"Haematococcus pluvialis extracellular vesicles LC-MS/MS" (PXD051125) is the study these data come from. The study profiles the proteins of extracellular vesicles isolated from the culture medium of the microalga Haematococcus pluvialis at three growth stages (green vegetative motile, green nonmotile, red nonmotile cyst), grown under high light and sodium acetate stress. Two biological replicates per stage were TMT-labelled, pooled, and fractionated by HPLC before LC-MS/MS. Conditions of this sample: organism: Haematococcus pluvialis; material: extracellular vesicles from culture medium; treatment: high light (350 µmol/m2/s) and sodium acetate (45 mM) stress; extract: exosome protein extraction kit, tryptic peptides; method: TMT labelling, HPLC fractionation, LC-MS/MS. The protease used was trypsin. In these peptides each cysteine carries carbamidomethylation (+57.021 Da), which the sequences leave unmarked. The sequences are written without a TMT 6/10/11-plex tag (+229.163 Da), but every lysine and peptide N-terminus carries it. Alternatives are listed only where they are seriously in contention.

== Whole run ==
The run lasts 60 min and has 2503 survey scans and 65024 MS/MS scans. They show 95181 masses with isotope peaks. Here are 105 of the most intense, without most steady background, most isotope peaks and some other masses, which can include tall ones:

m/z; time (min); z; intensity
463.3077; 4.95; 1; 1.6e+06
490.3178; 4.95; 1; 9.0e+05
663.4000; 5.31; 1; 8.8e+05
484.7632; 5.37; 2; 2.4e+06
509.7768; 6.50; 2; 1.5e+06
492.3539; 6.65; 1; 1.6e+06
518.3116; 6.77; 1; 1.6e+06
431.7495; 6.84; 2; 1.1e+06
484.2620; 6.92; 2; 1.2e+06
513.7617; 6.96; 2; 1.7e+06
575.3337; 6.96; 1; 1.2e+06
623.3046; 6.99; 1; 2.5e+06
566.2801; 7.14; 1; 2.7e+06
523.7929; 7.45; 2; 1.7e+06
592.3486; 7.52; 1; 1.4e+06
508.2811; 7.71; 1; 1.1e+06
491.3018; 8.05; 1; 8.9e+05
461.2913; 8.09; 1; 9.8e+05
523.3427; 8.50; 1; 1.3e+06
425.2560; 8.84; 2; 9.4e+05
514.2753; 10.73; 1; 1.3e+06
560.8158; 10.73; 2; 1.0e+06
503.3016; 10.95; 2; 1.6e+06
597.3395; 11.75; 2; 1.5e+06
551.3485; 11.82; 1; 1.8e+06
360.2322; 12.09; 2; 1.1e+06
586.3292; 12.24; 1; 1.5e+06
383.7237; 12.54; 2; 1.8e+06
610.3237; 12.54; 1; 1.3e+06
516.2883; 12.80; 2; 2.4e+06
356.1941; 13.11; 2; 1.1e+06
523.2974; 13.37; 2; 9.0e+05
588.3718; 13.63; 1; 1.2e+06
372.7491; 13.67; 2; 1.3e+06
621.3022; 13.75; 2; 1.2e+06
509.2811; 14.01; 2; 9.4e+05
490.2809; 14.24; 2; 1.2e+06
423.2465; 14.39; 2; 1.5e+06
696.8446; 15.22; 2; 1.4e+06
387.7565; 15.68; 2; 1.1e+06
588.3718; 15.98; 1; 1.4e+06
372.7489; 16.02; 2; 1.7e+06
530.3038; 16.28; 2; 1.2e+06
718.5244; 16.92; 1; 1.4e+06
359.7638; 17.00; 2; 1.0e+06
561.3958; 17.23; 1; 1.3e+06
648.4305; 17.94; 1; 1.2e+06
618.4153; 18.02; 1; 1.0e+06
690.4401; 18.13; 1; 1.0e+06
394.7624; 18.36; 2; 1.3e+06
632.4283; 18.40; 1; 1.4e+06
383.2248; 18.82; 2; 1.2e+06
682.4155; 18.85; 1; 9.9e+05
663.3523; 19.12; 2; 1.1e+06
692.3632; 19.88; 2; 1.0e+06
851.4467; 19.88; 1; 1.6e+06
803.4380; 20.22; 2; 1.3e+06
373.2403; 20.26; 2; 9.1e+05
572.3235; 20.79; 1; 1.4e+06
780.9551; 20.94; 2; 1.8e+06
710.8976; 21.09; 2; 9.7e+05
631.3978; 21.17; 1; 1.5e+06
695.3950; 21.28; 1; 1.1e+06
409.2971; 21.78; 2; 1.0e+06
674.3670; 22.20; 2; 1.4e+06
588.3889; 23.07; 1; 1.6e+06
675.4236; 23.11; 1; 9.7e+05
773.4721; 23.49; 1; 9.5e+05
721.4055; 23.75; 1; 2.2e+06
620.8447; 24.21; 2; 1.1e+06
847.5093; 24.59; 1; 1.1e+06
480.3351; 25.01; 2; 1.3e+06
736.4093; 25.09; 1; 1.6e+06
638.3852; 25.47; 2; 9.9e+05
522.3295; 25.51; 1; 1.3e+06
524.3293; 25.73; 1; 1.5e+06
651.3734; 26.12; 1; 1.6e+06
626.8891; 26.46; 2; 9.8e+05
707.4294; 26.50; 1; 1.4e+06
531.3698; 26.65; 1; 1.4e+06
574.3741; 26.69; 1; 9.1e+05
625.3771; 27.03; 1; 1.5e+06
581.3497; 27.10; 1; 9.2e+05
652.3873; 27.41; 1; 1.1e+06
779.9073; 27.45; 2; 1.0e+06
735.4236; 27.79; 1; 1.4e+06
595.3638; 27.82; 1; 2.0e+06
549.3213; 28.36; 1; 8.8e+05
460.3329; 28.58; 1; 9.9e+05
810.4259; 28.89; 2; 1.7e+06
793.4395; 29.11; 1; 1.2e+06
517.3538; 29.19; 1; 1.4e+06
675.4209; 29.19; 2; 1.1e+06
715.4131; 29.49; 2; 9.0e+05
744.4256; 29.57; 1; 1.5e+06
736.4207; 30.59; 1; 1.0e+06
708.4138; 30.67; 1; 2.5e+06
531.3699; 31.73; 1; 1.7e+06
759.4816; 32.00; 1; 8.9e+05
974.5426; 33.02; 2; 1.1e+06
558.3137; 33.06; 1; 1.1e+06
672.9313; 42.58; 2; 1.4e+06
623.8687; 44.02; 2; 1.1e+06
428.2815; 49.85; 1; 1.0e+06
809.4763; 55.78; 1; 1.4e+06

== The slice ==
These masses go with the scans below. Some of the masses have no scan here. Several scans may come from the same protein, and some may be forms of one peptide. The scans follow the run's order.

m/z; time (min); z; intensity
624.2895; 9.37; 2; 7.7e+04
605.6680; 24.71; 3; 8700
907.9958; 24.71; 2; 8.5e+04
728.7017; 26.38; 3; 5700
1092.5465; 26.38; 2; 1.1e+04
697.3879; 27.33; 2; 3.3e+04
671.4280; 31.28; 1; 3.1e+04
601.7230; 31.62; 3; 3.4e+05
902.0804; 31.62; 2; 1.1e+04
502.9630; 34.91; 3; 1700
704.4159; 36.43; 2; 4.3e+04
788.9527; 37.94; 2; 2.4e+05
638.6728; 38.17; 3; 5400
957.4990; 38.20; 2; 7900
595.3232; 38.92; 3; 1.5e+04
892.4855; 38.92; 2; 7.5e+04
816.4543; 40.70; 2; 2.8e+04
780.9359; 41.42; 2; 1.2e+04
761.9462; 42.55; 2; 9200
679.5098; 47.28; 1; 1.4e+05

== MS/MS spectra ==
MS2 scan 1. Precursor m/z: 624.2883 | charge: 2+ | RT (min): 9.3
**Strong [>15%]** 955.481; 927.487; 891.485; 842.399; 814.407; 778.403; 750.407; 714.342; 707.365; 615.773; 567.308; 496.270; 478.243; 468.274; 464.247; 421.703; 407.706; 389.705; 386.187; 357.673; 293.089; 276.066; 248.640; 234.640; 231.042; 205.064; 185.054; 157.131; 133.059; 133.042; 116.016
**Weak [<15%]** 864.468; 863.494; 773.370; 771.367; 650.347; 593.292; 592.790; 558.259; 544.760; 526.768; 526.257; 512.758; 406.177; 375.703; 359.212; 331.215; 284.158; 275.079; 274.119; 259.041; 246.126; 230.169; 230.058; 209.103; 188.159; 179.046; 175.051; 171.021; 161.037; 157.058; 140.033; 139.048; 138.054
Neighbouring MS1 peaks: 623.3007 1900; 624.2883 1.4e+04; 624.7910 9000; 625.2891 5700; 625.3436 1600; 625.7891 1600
Marked peaks:
133.04,imm(C(cam))
133.06,y1
205.06,internal M(ox)G
209.10,internal HA
230.17,whole tag
246.13,internal IC-CO
274.12,internal IC
275.08,y2-H2O
276.07,y2-NH3
293.09,y2
331.22,a1
357.67,b4 2+
359.21,b1
386.19,b5 2+
406.18,y3
421.70,b6 2+
468.27,a2
478.24,b7 2+
496.27,b2
558.26,b8 2+
567.31,b3
615.77,precursor-NH3 2+
650.35,b4-CH4SO
707.37,b5-CH4SO
714.34,b4
771.37,b5
778.40,b6-CH4SO
814.41,a6
842.40,b6
891.49,b7-CH4SO
927.49,a7
955.48,b7
Best hit: EHAM(ox)GAICN
Reliability: 99%

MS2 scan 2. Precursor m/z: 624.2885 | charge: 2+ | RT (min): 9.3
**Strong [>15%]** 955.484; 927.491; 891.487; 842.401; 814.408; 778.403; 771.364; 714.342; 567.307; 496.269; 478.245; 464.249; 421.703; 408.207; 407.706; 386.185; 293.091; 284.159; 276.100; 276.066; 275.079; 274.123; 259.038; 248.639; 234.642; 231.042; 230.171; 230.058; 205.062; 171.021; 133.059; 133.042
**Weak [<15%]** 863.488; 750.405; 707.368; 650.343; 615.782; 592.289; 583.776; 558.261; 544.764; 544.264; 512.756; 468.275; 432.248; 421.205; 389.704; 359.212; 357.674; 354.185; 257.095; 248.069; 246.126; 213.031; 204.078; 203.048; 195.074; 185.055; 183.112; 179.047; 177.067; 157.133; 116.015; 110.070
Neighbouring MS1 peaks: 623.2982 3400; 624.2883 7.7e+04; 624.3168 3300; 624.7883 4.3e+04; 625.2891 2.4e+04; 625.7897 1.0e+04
The same precursor as scan 1 and at about the same time. Shared peaks include scan 1's b5 2+, b6, b6 2+, b7, b7 2+, b8 2+, y1 and y2.
Marked peaks:
110.07,imm(H)
133.04,imm(C(cam))
133.06,y1
177.07,internal M(ox)G-CO
205.06,internal M(ox)G
230.17,whole tag
246.13,internal IC-CO
274.12,internal IC
275.08,y2-H2O
276.07,y2-NH3
276.10,internal AM(ox)G
293.09,y2
357.67,b4 2+
359.21,b1
386.19,b5 2+
421.70,b6 2+
468.28,a2
478.25,b7 2+
496.27,b2
558.26,b8 2+
567.31,b3
592.29,precursor-CH4SO 2+
650.34,b4-CH4SO
707.37,b5-CH4SO
714.34,b4
771.36,b5
778.40,b6-CH4SO
814.41,a6
842.40,b6
891.49,b7-CH4SO
927.49,a7
955.48,b7
Best hit: EHAM(ox)GAICN
Reliability: 99%

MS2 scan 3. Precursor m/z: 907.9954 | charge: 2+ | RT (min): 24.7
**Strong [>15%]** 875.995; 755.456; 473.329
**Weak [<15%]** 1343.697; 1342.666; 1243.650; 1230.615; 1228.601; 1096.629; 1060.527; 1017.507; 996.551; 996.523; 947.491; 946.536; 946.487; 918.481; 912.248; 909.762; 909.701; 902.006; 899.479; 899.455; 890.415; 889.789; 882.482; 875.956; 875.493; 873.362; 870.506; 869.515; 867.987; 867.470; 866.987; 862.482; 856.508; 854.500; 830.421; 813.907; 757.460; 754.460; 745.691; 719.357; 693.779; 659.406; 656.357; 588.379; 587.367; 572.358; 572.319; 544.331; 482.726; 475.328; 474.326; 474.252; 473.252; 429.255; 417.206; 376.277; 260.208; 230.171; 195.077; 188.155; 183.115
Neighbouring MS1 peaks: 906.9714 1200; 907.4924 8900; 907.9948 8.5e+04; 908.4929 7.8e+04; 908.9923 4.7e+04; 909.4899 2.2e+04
Marked peaks:
230.17,whole tag
376.28,y1
473.25,b2
473.33,y2
544.33,a3
572.32,b3
587.37,y3
719.36,b4
755.46,y5
869.52,y6
876.00,precursor-CH4SO 2+
882.48,b6-CH4SO
899.48,precursor-NH3 2+
946.49,b6
996.52,b7-CH4SO
1060.53,b7
1096.63,y8
1228.60,b9
1243.65,y9
1342.67,b10
Best hit: NEVM(ox)NLNPANPK
Reliability: 99%

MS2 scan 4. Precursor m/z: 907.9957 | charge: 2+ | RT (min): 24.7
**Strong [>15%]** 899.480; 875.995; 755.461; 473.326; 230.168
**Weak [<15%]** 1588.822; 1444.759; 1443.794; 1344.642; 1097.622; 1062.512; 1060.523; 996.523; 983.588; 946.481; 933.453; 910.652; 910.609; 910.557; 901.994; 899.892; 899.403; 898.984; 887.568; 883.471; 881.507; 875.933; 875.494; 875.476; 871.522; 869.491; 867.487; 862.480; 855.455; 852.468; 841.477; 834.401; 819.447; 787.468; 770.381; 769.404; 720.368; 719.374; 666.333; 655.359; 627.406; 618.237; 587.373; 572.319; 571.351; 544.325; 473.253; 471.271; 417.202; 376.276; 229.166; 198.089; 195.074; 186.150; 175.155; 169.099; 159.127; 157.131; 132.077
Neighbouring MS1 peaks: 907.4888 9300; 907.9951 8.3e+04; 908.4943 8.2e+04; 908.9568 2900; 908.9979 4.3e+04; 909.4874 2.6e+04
The same precursor as scan 3 and at about the same time. Recurring here: that scan's b3, b4, b6, b7, y1, y2, y3 and y5.
Marked peaks:
230.17,whole tag
376.28,y1
473.25,b2
473.33,y2
544.33,a3
572.32,b3
587.37,y3
655.36,b4-CH4SO
719.37,b4
755.46,y5
769.40,b5-CH4SO
852.47,y6-NH3
869.49,y6
876.00,precursor-CH4SO 2+
898.98,precursor-H2O 2+
899.48,precursor-NH3 2+
946.48,b6
996.52,b7-CH4SO
1060.52,b7
Best hit: NEVM(ox)NLNPANPK
Reliability: 99%

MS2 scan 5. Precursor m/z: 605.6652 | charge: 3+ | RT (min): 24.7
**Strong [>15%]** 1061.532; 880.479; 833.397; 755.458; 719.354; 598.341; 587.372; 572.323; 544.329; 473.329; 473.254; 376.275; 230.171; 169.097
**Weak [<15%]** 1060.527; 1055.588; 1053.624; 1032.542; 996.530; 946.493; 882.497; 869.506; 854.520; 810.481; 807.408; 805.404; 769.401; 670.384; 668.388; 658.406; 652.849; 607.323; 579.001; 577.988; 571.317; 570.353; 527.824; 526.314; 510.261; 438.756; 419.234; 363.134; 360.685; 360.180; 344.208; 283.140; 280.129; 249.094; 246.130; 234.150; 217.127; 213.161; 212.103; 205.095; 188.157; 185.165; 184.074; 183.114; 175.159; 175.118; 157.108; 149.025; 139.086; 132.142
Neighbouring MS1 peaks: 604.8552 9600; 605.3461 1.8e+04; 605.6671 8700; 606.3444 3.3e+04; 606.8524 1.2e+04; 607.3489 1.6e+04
The same neutral mass as scan 3, at another charge and at about the same time. Recurring here: that scan's b4, b6, b7, y1, y2, y3, y5 and y6.
Marked peaks:
169.10,internal PA
212.10,internal NP
230.17,whole tag
283.14,internal NPA
344.21,b1
376.28,y1
473.25,b2
473.33,y2
544.33,a3
570.35,y3-NH3
572.32,b3
587.37,y3
658.41,y4
719.35,b4
755.46,y5
769.40,b5-CH4SO
805.40,a5
833.40,b5
869.51,y6
946.49,b6
996.53,b7-CH4SO
1060.53,b7
Best hit: NEVM(ox)NLNPANPK
Reliability: 99%

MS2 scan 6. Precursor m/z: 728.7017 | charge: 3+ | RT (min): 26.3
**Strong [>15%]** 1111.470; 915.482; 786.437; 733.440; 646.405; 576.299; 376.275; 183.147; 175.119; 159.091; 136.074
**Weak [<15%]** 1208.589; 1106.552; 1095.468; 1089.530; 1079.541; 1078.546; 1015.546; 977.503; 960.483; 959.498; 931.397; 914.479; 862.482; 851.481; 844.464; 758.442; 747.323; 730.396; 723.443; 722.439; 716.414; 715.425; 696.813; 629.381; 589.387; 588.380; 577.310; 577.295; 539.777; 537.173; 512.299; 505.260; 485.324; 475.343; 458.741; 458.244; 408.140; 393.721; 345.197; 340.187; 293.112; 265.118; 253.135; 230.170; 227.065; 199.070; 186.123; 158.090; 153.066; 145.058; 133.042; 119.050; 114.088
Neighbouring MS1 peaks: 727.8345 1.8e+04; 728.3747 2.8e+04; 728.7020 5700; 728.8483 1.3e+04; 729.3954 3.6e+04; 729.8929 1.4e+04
Marked peaks:
136.07,imm(Y)
230.17,whole tag
265.12,internal EY-CO
293.11,internal EY
340.19,internal PIE
376.28,y1
408.14,internal YED
475.34,y2
505.26,b2
512.30,b3-CH4SO
576.30,b3
589.39,y3
629.38,y4-NH3
646.41,y4
715.43,y5-H2O
716.41,y5-NH3
722.44,b5-CH4SO
733.44,y5
747.32,internal PIEYED
758.44,a5
786.44,b5
844.46,y6-H2O
851.48,b6-CH4SO
862.48,y6
915.48,b6
959.50,y7-H2O
960.48,y7-NH3
977.50,y7
1078.55,b7
1079.54,b7 13C
1089.53,y8-NH3
1106.55,y8
Best hit: QM(ox)APIEYEDESGNVK
Reliability: 99%

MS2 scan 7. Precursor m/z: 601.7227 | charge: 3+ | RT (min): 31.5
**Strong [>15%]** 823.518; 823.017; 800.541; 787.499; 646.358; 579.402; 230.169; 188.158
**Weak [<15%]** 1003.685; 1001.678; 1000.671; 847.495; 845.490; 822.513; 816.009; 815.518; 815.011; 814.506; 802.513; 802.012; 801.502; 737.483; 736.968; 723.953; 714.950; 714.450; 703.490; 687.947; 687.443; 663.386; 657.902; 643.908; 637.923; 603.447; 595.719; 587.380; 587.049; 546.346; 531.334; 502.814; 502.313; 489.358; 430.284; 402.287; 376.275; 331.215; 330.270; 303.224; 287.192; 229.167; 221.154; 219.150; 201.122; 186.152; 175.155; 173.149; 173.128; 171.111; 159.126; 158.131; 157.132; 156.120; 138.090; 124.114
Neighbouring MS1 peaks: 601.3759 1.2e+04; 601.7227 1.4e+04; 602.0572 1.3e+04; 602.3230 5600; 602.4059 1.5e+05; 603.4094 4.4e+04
Marked peaks:
230.17,whole tag
303.22,a1
331.22,b1
376.28,y1
402.29,a2
430.28,b2
489.36,y2
502.31,b5 2+
502.81,b5 2+ 13C
531.33,b3
579.40,y6 2+
595.72,precursor-H2O 3+
646.36,b4
657.90,b8 2+
687.44,y8 2+
687.95,y8 2+ 13C
703.49,y4
714.45,b9 2+
736.97,y9 2+
800.54,y5
Best hit: TVTDKPTLLK
Reliability: 99%

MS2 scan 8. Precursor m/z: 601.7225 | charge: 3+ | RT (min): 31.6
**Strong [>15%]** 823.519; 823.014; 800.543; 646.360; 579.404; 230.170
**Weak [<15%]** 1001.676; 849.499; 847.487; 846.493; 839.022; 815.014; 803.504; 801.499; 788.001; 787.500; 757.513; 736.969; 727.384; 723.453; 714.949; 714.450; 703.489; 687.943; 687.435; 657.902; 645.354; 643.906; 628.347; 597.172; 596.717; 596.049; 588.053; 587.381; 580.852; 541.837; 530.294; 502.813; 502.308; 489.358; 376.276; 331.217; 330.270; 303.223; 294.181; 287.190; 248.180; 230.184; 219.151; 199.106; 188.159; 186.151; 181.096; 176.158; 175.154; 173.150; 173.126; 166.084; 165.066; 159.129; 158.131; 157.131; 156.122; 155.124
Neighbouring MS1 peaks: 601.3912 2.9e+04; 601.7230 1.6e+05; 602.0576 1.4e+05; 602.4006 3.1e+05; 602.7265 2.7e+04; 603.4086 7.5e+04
Same precursor as scan 7 and at about the same time. Recurring here: that scan's b9 2+, y1, y2, y4, y5, y6 2+, y8 2+ and y9 2+.
Marked peaks:
230.17,whole tag
303.22,a1
331.22,b1
376.28,y1
489.36,y2
502.31,b5 2+
502.81,b5 2+ 13C
541.84,b6-H2O 2+
579.40,y6 2+
596.05,precursor-NH3 3+
628.35,b4-H2O
646.36,b4
657.90,b8 2+
687.44,y8 2+
703.49,y4
714.45,b9 2+
714.95,b9 2+ 13C
736.97,y9 2+
800.54,y5
Best hit: TVTDKPTLLK
Reliability: 99%

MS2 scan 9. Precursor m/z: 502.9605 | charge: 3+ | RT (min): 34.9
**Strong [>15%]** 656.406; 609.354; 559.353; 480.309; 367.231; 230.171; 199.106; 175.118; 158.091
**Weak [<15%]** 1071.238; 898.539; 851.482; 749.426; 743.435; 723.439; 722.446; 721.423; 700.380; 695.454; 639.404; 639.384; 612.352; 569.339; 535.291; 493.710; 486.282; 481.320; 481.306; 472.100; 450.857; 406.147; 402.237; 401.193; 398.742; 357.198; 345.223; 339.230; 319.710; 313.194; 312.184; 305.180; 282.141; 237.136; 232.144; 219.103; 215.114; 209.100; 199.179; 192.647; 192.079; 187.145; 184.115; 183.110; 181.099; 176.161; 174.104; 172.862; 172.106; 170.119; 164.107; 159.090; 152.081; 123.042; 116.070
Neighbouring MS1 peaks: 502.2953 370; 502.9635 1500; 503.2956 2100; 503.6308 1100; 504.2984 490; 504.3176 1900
Marked peaks:
158.09,y1-NH3
175.12,y1
181.10,internal PT-H2O
184.12,b1 2+
199.11,internal PT
215.11,y2-NH3
230.17,whole tag
232.14,y2
305.18,b3 2+
339.23,a1
345.22,y3
367.23,b1
480.31,b2
559.35,y5
609.35,b3
639.38,y6-NH3
656.41,y6
722.45,b4
851.48,b5
898.54,y8
Best hit: HLELEPTIIGR
Reliability: 90%

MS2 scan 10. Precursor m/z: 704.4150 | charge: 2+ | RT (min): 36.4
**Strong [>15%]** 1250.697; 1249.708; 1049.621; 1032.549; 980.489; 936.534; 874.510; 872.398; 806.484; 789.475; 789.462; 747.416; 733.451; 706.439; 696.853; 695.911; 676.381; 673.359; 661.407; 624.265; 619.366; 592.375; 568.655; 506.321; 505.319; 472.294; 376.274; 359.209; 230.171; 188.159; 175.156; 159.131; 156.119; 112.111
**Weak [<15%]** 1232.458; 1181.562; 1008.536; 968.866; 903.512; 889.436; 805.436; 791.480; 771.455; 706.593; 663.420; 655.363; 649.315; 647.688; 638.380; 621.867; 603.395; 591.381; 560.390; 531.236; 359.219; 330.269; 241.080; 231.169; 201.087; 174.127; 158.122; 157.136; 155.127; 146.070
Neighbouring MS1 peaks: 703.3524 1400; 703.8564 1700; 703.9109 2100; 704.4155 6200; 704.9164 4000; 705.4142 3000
Marked peaks:
230.17,whole tag
359.21,b1
376.27,y1
472.29,b2
505.32,y2
591.38,a3
619.37,b3
661.41,y4
676.38,b4
695.91,precursor-NH3 2+
747.42,b5
771.46,y6-H2O
789.46,y6
903.51,b7
936.53,y7
1032.55,b8
1049.62,y8
Best hit: ELFGAGVEK
Reliability: 99%

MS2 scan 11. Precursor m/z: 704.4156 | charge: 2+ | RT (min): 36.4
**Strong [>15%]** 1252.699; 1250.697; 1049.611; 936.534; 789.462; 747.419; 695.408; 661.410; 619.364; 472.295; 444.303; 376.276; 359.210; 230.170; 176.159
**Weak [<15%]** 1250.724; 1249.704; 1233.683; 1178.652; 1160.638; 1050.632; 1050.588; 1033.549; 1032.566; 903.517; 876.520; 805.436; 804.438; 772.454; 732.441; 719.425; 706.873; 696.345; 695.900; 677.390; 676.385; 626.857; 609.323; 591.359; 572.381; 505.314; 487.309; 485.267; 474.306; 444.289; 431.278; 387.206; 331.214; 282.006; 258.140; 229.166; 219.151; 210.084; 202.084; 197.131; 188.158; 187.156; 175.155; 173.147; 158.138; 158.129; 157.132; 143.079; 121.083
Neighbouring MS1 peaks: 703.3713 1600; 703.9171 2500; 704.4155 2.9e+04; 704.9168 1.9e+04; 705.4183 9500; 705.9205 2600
The same precursor as scan 10 and at about the same time. Recurring here: scan 10's b7, b8, y1, y2, y4, y6, y7 and y8.
Marked peaks:
230.17,whole tag
331.21,y4 2+
359.21,b1
376.28,y1
444.30,a2
472.30,b2
487.31,y2-H2O
505.31,y2
591.36,a3
619.36,b3
661.41,y4
676.39,b4
695.41,precursor-H2O 2+
695.90,precursor-NH3 2+
719.43,a5
732.44,y5
747.42,b5
772.45,y6-NH3
789.46,y6
804.44,b6
903.52,b7
936.53,y7
1032.57,b8
1049.61,y8
Best hit: ELFGAGVEK
Reliability: 99%

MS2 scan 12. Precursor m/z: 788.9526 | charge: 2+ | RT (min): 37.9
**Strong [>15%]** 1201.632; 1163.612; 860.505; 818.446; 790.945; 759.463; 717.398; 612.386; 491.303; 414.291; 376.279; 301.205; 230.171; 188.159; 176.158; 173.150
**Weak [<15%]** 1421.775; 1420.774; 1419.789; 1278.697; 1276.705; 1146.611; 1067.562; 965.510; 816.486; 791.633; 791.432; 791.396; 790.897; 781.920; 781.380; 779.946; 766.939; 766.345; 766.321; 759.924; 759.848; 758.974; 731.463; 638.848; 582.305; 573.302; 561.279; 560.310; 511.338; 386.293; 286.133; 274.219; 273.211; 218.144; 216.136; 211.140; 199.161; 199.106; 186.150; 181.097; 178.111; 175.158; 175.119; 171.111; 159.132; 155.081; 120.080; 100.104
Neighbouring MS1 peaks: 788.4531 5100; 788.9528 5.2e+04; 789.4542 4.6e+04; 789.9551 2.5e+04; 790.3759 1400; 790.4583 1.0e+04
Marked peaks:
120.08,imm(F)
171.11,internal PT-CO
181.10,internal PT-H2O
199.11,internal PT
230.17,whole tag
273.21,a1
301.21,b1
376.28,y1
386.29,a2
414.29,b2
491.30,y2
511.34,b3
573.30,y8-H2O 2+
582.31,y8 2+
612.39,b4
638.85,y9 2+
717.40,y4
731.46,a5
759.46,b5
779.95,precursor-H2O 2+
818.45,y5
860.51,b6
965.51,y6
1163.61,y8
1201.63,b9
1276.71,y9
Best hit: ALPTFTPEDK
Reliability: 99%

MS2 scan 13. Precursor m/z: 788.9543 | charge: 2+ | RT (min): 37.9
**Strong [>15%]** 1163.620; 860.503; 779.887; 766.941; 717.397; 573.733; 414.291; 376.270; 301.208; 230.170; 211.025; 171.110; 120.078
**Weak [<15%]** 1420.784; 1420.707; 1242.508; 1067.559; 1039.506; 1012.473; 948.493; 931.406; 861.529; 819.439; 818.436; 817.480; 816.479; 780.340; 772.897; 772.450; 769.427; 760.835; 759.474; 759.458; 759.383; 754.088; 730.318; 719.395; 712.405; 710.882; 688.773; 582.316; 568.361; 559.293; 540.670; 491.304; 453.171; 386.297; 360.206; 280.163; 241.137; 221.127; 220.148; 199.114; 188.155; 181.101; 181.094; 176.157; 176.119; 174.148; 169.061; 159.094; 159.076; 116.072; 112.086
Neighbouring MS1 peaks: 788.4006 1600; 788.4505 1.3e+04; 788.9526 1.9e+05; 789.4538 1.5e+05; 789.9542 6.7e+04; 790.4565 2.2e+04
Same precursor as scan 12 and at about the same time. The peaks in common include scan 12's b5, b6, y1, y2, y4, y5, y8 and y8 2+.
Marked peaks:
120.08,imm(F)
230.17,whole tag
301.21,b1
376.27,y1
386.30,a2
414.29,b2
491.30,y2
582.32,y8 2+
717.40,y4
759.46,b5
818.44,y5
860.50,b6
948.49,y6-NH3
1163.62,y8
Best hit: ALPTFTPEDK
Reliability: 99%

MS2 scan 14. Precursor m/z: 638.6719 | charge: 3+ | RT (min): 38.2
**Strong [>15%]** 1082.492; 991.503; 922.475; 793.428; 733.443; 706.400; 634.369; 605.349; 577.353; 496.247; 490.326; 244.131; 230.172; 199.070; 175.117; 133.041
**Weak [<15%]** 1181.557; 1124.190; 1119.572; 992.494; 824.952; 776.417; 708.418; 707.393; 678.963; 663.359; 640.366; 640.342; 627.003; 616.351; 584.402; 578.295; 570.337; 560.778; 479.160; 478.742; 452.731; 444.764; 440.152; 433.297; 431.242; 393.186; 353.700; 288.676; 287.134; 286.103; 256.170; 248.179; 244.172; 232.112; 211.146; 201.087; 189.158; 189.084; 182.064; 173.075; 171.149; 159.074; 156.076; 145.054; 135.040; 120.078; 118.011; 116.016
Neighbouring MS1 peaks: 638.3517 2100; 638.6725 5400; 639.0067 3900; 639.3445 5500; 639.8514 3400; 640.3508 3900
Marked peaks:
120.08,imm(F)
133.04,imm(C(cam))
230.17,whole tag
244.13,internal VGS
433.30,y2
490.33,y3
577.35,y4
605.35,b3
616.35,y5-H2O
634.37,y5
706.40,b4
733.44,y6
776.42,y13-H2O 2+
793.43,b5
922.48,b6
1082.49,b7
1181.56,b8
Best hit: DLFTSECVVGSGGK
Reliability: 99%

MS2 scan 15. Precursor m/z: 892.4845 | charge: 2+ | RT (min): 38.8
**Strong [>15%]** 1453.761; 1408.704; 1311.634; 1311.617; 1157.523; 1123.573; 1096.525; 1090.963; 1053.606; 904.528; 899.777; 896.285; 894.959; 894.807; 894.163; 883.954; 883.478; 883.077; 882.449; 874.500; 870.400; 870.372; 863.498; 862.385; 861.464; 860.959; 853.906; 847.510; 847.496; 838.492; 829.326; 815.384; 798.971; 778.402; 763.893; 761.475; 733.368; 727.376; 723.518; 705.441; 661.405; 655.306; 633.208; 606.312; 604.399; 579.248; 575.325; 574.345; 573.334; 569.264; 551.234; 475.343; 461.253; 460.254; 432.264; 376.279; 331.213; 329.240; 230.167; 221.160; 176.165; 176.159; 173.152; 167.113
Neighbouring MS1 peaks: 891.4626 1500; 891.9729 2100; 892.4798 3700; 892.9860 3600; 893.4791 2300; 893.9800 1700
Marked peaks:
230.17,whole tag
331.21,b1
376.28,y1
432.26,a2
460.25,b2
475.34,y2
573.33,b3
606.31,y9 2+
661.41,y4
727.38,y11 2+
733.37,b4
847.51,y6
883.48,precursor-H2O 2+
904.53,y7
1123.57,b8
1408.70,b11
1453.76,y11
Best hit: TEICFGSVGEVK
Reliability: 99%

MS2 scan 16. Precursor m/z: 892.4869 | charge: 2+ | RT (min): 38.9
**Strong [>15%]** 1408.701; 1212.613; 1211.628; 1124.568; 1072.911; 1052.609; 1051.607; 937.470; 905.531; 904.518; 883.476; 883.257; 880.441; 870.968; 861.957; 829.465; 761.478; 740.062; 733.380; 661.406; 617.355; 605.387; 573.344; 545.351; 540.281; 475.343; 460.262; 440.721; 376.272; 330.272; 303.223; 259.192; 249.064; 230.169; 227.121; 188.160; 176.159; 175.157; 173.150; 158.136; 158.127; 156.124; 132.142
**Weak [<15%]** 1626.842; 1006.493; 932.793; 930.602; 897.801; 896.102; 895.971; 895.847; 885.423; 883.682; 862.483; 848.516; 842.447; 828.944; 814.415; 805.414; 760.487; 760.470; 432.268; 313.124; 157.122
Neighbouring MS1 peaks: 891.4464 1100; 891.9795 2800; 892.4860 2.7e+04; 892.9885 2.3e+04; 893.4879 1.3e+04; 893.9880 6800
Same precursor as scan 15 and at about the same time. Shared peaks include scan 15's b2, b3, b4, b11, y1, y2, y4 and y7.
Marked peaks:
230.17,whole tag
303.22,a1
376.27,y1
432.27,a2
460.26,b2
475.34,y2
545.35,a3
573.34,b3
661.41,y4
733.38,b4
760.47,y5
880.44,b5
883.48,precursor-H2O 2+
904.52,y7
937.47,b6
1006.49,b7-H2O
1051.61,y8
1052.61,y8 13C
1211.63,y9
1408.70,b11
Best hit: TEICFGSVGEVK
Reliability: 99%

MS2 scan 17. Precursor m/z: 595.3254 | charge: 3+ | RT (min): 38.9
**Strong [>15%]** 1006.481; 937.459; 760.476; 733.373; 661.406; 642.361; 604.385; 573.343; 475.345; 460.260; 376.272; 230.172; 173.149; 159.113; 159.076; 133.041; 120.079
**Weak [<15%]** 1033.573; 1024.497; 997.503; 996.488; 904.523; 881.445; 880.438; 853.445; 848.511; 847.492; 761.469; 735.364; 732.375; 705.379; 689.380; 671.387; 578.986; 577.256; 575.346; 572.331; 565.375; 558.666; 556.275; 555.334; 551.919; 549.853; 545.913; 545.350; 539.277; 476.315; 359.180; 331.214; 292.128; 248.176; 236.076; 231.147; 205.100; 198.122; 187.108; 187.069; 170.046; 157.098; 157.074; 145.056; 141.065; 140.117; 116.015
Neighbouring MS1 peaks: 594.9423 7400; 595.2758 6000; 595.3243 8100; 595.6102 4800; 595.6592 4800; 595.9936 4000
The same neutral mass as scan 15, in a different charge state and at about the same time. Shared peaks include scan 15's b1, b2, b3, b4, y1, y2, y4 and y7.
Marked peaks:
120.08,imm(F)
133.04,imm(C(cam))
157.10,internal VG
159.08,internal GE-CO
159.11,internal SV-CO
187.07,internal GE
187.11,internal SV
230.17,whole tag
292.13,internal FGS
331.21,b1
376.27,y1
460.26,b2
475.35,y2
545.35,a3
555.33,b3-H2O
573.34,b3
604.39,y3
661.41,y4
705.38,a4
733.37,b4
760.48,y5
880.44,b5
904.52,y7
937.46,b6
1006.48,b7-H2O
1024.50,b7
1033.57,y8-H2O
Best hit: TEICFGSVGEVK
Reliability: 99%

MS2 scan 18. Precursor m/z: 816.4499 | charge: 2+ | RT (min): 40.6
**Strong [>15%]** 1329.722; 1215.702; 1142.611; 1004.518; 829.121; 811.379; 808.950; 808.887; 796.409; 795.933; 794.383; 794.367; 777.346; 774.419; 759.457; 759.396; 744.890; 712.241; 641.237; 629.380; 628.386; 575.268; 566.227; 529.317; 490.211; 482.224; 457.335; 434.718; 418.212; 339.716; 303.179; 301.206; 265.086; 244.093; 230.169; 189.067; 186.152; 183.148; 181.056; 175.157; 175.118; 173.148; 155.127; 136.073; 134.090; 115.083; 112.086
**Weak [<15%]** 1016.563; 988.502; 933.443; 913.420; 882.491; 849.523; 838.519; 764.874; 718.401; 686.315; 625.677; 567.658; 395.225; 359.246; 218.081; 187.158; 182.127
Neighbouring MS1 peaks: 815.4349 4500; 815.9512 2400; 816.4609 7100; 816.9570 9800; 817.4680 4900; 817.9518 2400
Marked peaks:
112.09,imm(R-NH3)
136.07,imm(Y)
175.12,y1
230.17,whole tag
301.21,b1
303.18,y2
418.21,y3
529.32,b3
628.39,b4
777.35,y6-NH3
794.38,y6
838.52,b6
1004.52,y8
1329.72,b10
Best hit: ALDVPIVNYDQR
Reliability: 99%

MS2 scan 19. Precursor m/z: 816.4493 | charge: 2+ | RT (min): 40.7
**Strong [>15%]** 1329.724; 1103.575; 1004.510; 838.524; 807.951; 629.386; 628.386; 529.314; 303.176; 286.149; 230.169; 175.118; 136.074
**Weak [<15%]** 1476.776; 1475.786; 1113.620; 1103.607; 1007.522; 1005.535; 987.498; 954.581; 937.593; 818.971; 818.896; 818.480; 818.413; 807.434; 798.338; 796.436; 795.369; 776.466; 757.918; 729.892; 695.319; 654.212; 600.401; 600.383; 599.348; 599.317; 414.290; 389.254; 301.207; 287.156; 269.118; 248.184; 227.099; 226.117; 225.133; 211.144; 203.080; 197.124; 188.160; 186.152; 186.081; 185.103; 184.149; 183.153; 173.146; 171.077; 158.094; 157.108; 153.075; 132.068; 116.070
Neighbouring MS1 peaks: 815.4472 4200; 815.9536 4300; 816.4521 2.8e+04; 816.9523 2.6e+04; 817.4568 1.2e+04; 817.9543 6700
The same precursor as scan 18 and at about the same time. Shared peaks include scan 18's b1, b3, b4, b6, b10, y1, y2 and y8.
Marked peaks:
136.07,imm(Y)
157.11,y1-H2O
158.09,y1-NH3
175.12,y1
211.14,internal PI
230.17,whole tag
286.15,y2-NH3
301.21,b1
303.18,y2
414.29,b2
529.31,b3
628.39,b4
695.32,y5
807.43,precursor-H2O 2+
807.95,precursor-NH3 2+
838.52,b6
937.59,b7
987.50,y8-NH3
1004.51,y8
1103.58,y9
1329.72,b10
Best hit: ALDVPIVNYDQR
Reliability: 99%

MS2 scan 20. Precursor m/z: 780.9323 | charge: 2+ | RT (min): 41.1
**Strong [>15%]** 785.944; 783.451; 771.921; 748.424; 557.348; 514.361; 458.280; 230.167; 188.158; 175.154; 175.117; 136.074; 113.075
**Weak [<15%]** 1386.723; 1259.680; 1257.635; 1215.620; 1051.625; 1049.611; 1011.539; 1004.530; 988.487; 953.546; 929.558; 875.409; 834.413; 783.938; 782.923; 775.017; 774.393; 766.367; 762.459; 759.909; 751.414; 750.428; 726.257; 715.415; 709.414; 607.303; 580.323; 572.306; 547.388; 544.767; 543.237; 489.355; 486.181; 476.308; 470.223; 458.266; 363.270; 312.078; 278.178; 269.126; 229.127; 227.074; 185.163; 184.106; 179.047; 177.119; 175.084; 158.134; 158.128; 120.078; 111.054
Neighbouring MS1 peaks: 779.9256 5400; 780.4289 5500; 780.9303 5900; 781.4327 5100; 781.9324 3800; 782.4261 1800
Marked peaks: -
Best hit: not identified

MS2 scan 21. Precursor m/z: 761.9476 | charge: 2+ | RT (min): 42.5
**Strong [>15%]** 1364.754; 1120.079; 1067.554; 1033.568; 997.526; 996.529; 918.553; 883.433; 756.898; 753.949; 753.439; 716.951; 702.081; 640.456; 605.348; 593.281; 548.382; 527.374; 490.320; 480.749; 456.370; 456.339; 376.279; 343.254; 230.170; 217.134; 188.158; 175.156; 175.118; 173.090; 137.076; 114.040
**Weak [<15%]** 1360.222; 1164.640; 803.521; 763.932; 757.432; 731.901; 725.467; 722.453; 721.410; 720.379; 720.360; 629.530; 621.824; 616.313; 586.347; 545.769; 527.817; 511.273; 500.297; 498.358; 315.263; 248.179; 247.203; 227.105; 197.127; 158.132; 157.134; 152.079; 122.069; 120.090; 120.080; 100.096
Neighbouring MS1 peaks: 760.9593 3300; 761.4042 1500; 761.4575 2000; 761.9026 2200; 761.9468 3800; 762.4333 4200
Marked peaks:
230.17,whole tag
315.26,a1
343.25,b1
376.28,y1
456.34,b2
490.32,y2
527.37,b3
605.35,y3
640.46,b4
720.38,y4
753.44,precursor-NH3 2+
803.52,b5
883.43,y5
918.55,b6
996.53,y6
997.53,y6 13C
1033.57,b7
1067.55,y7
Best hit: LIALYDDNK
Reliability: 99%

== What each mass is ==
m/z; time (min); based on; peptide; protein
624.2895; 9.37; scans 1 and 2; EHAM(ox)GAICN; transketolase (A0A699ZBN7)
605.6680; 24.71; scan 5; NEVM(ox)NLNPANPK; transketolase (A0A699ZBN7)
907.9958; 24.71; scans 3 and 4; NEVM(ox)NLNPANPK; transketolase (A0A699ZBN7)
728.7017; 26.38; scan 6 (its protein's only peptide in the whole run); QM(ox)APIEYEDESGNVK; Uncharacterized protein (A0A6A0AHB4) (rests on one peptide)
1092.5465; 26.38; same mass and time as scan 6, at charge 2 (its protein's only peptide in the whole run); QM(ox)APIEYEDESGNVK; Uncharacterized protein (A0A6A0AHB4) (rests on one peptide)
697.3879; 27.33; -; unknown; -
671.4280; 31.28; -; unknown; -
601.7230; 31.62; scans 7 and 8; TVTDKPTLLK; transketolase (A0A699ZBN7)
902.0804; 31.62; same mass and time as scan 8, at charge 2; TVTDKPTLLK; transketolase (A0A699ZBN7)
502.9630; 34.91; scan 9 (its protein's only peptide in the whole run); HLELEPTIIGR; Phosphomethylpyrimidine synthase, chloroplastic (A0A699ZM80) (rests on one peptide)
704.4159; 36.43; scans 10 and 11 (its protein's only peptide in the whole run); ELFGAGVEK; DNA replication factor C complex subunit 3 (A0A699ZVH0) (rests on one peptide)
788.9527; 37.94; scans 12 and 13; ALPTFTPEDK; transketolase (A0A699ZBN7)
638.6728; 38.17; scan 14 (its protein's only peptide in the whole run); DLFTSECVVGSGGK; Peptidase_M14 domain-containing protein (A0A699Z6V2) (rests on one peptide)
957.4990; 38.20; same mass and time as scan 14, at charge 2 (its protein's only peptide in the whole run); DLFTSECVVGSGGK; Peptidase_M14 domain-containing protein (A0A699Z6V2) (rests on one peptide)
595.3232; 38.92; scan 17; TEICFGSVGEVK; Sedoheptulose-1,7-bisphosphatase, chloroplastic (A0A699Z7J8)
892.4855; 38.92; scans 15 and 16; TEICFGSVGEVK; Sedoheptulose-1,7-bisphosphatase, chloroplastic (A0A699Z7J8)
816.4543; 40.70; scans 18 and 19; ALDVPIVNYDQR; Sedoheptulose-1,7-bisphosphatase, chloroplastic (A0A699Z7J8)
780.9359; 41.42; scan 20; unknown; -
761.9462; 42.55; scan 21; LIALYDDNK; transketolase (A0A699ZBN7)
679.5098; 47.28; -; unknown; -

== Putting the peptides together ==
- Scans 1, 2, 3, 4, 5, 7, 8, 12, 13 and 21: 5 peptides of transketolase (HaLaN_17110, A0A699ZBN7, Haematococcus lacustris). These scans cover residues 89-100, 227-235, 283-292, 391-400 and 459-467 of its 765 residues.
- Scans 15, 16, 17, 18 and 19: 2 peptides of Sedoheptulose-1,7-bisphosphatase, chloroplastic (HaLaN_14227, A0A699Z7J8, Haematococcus lacustris). These scans cover residues 259-282 of its 300 residues.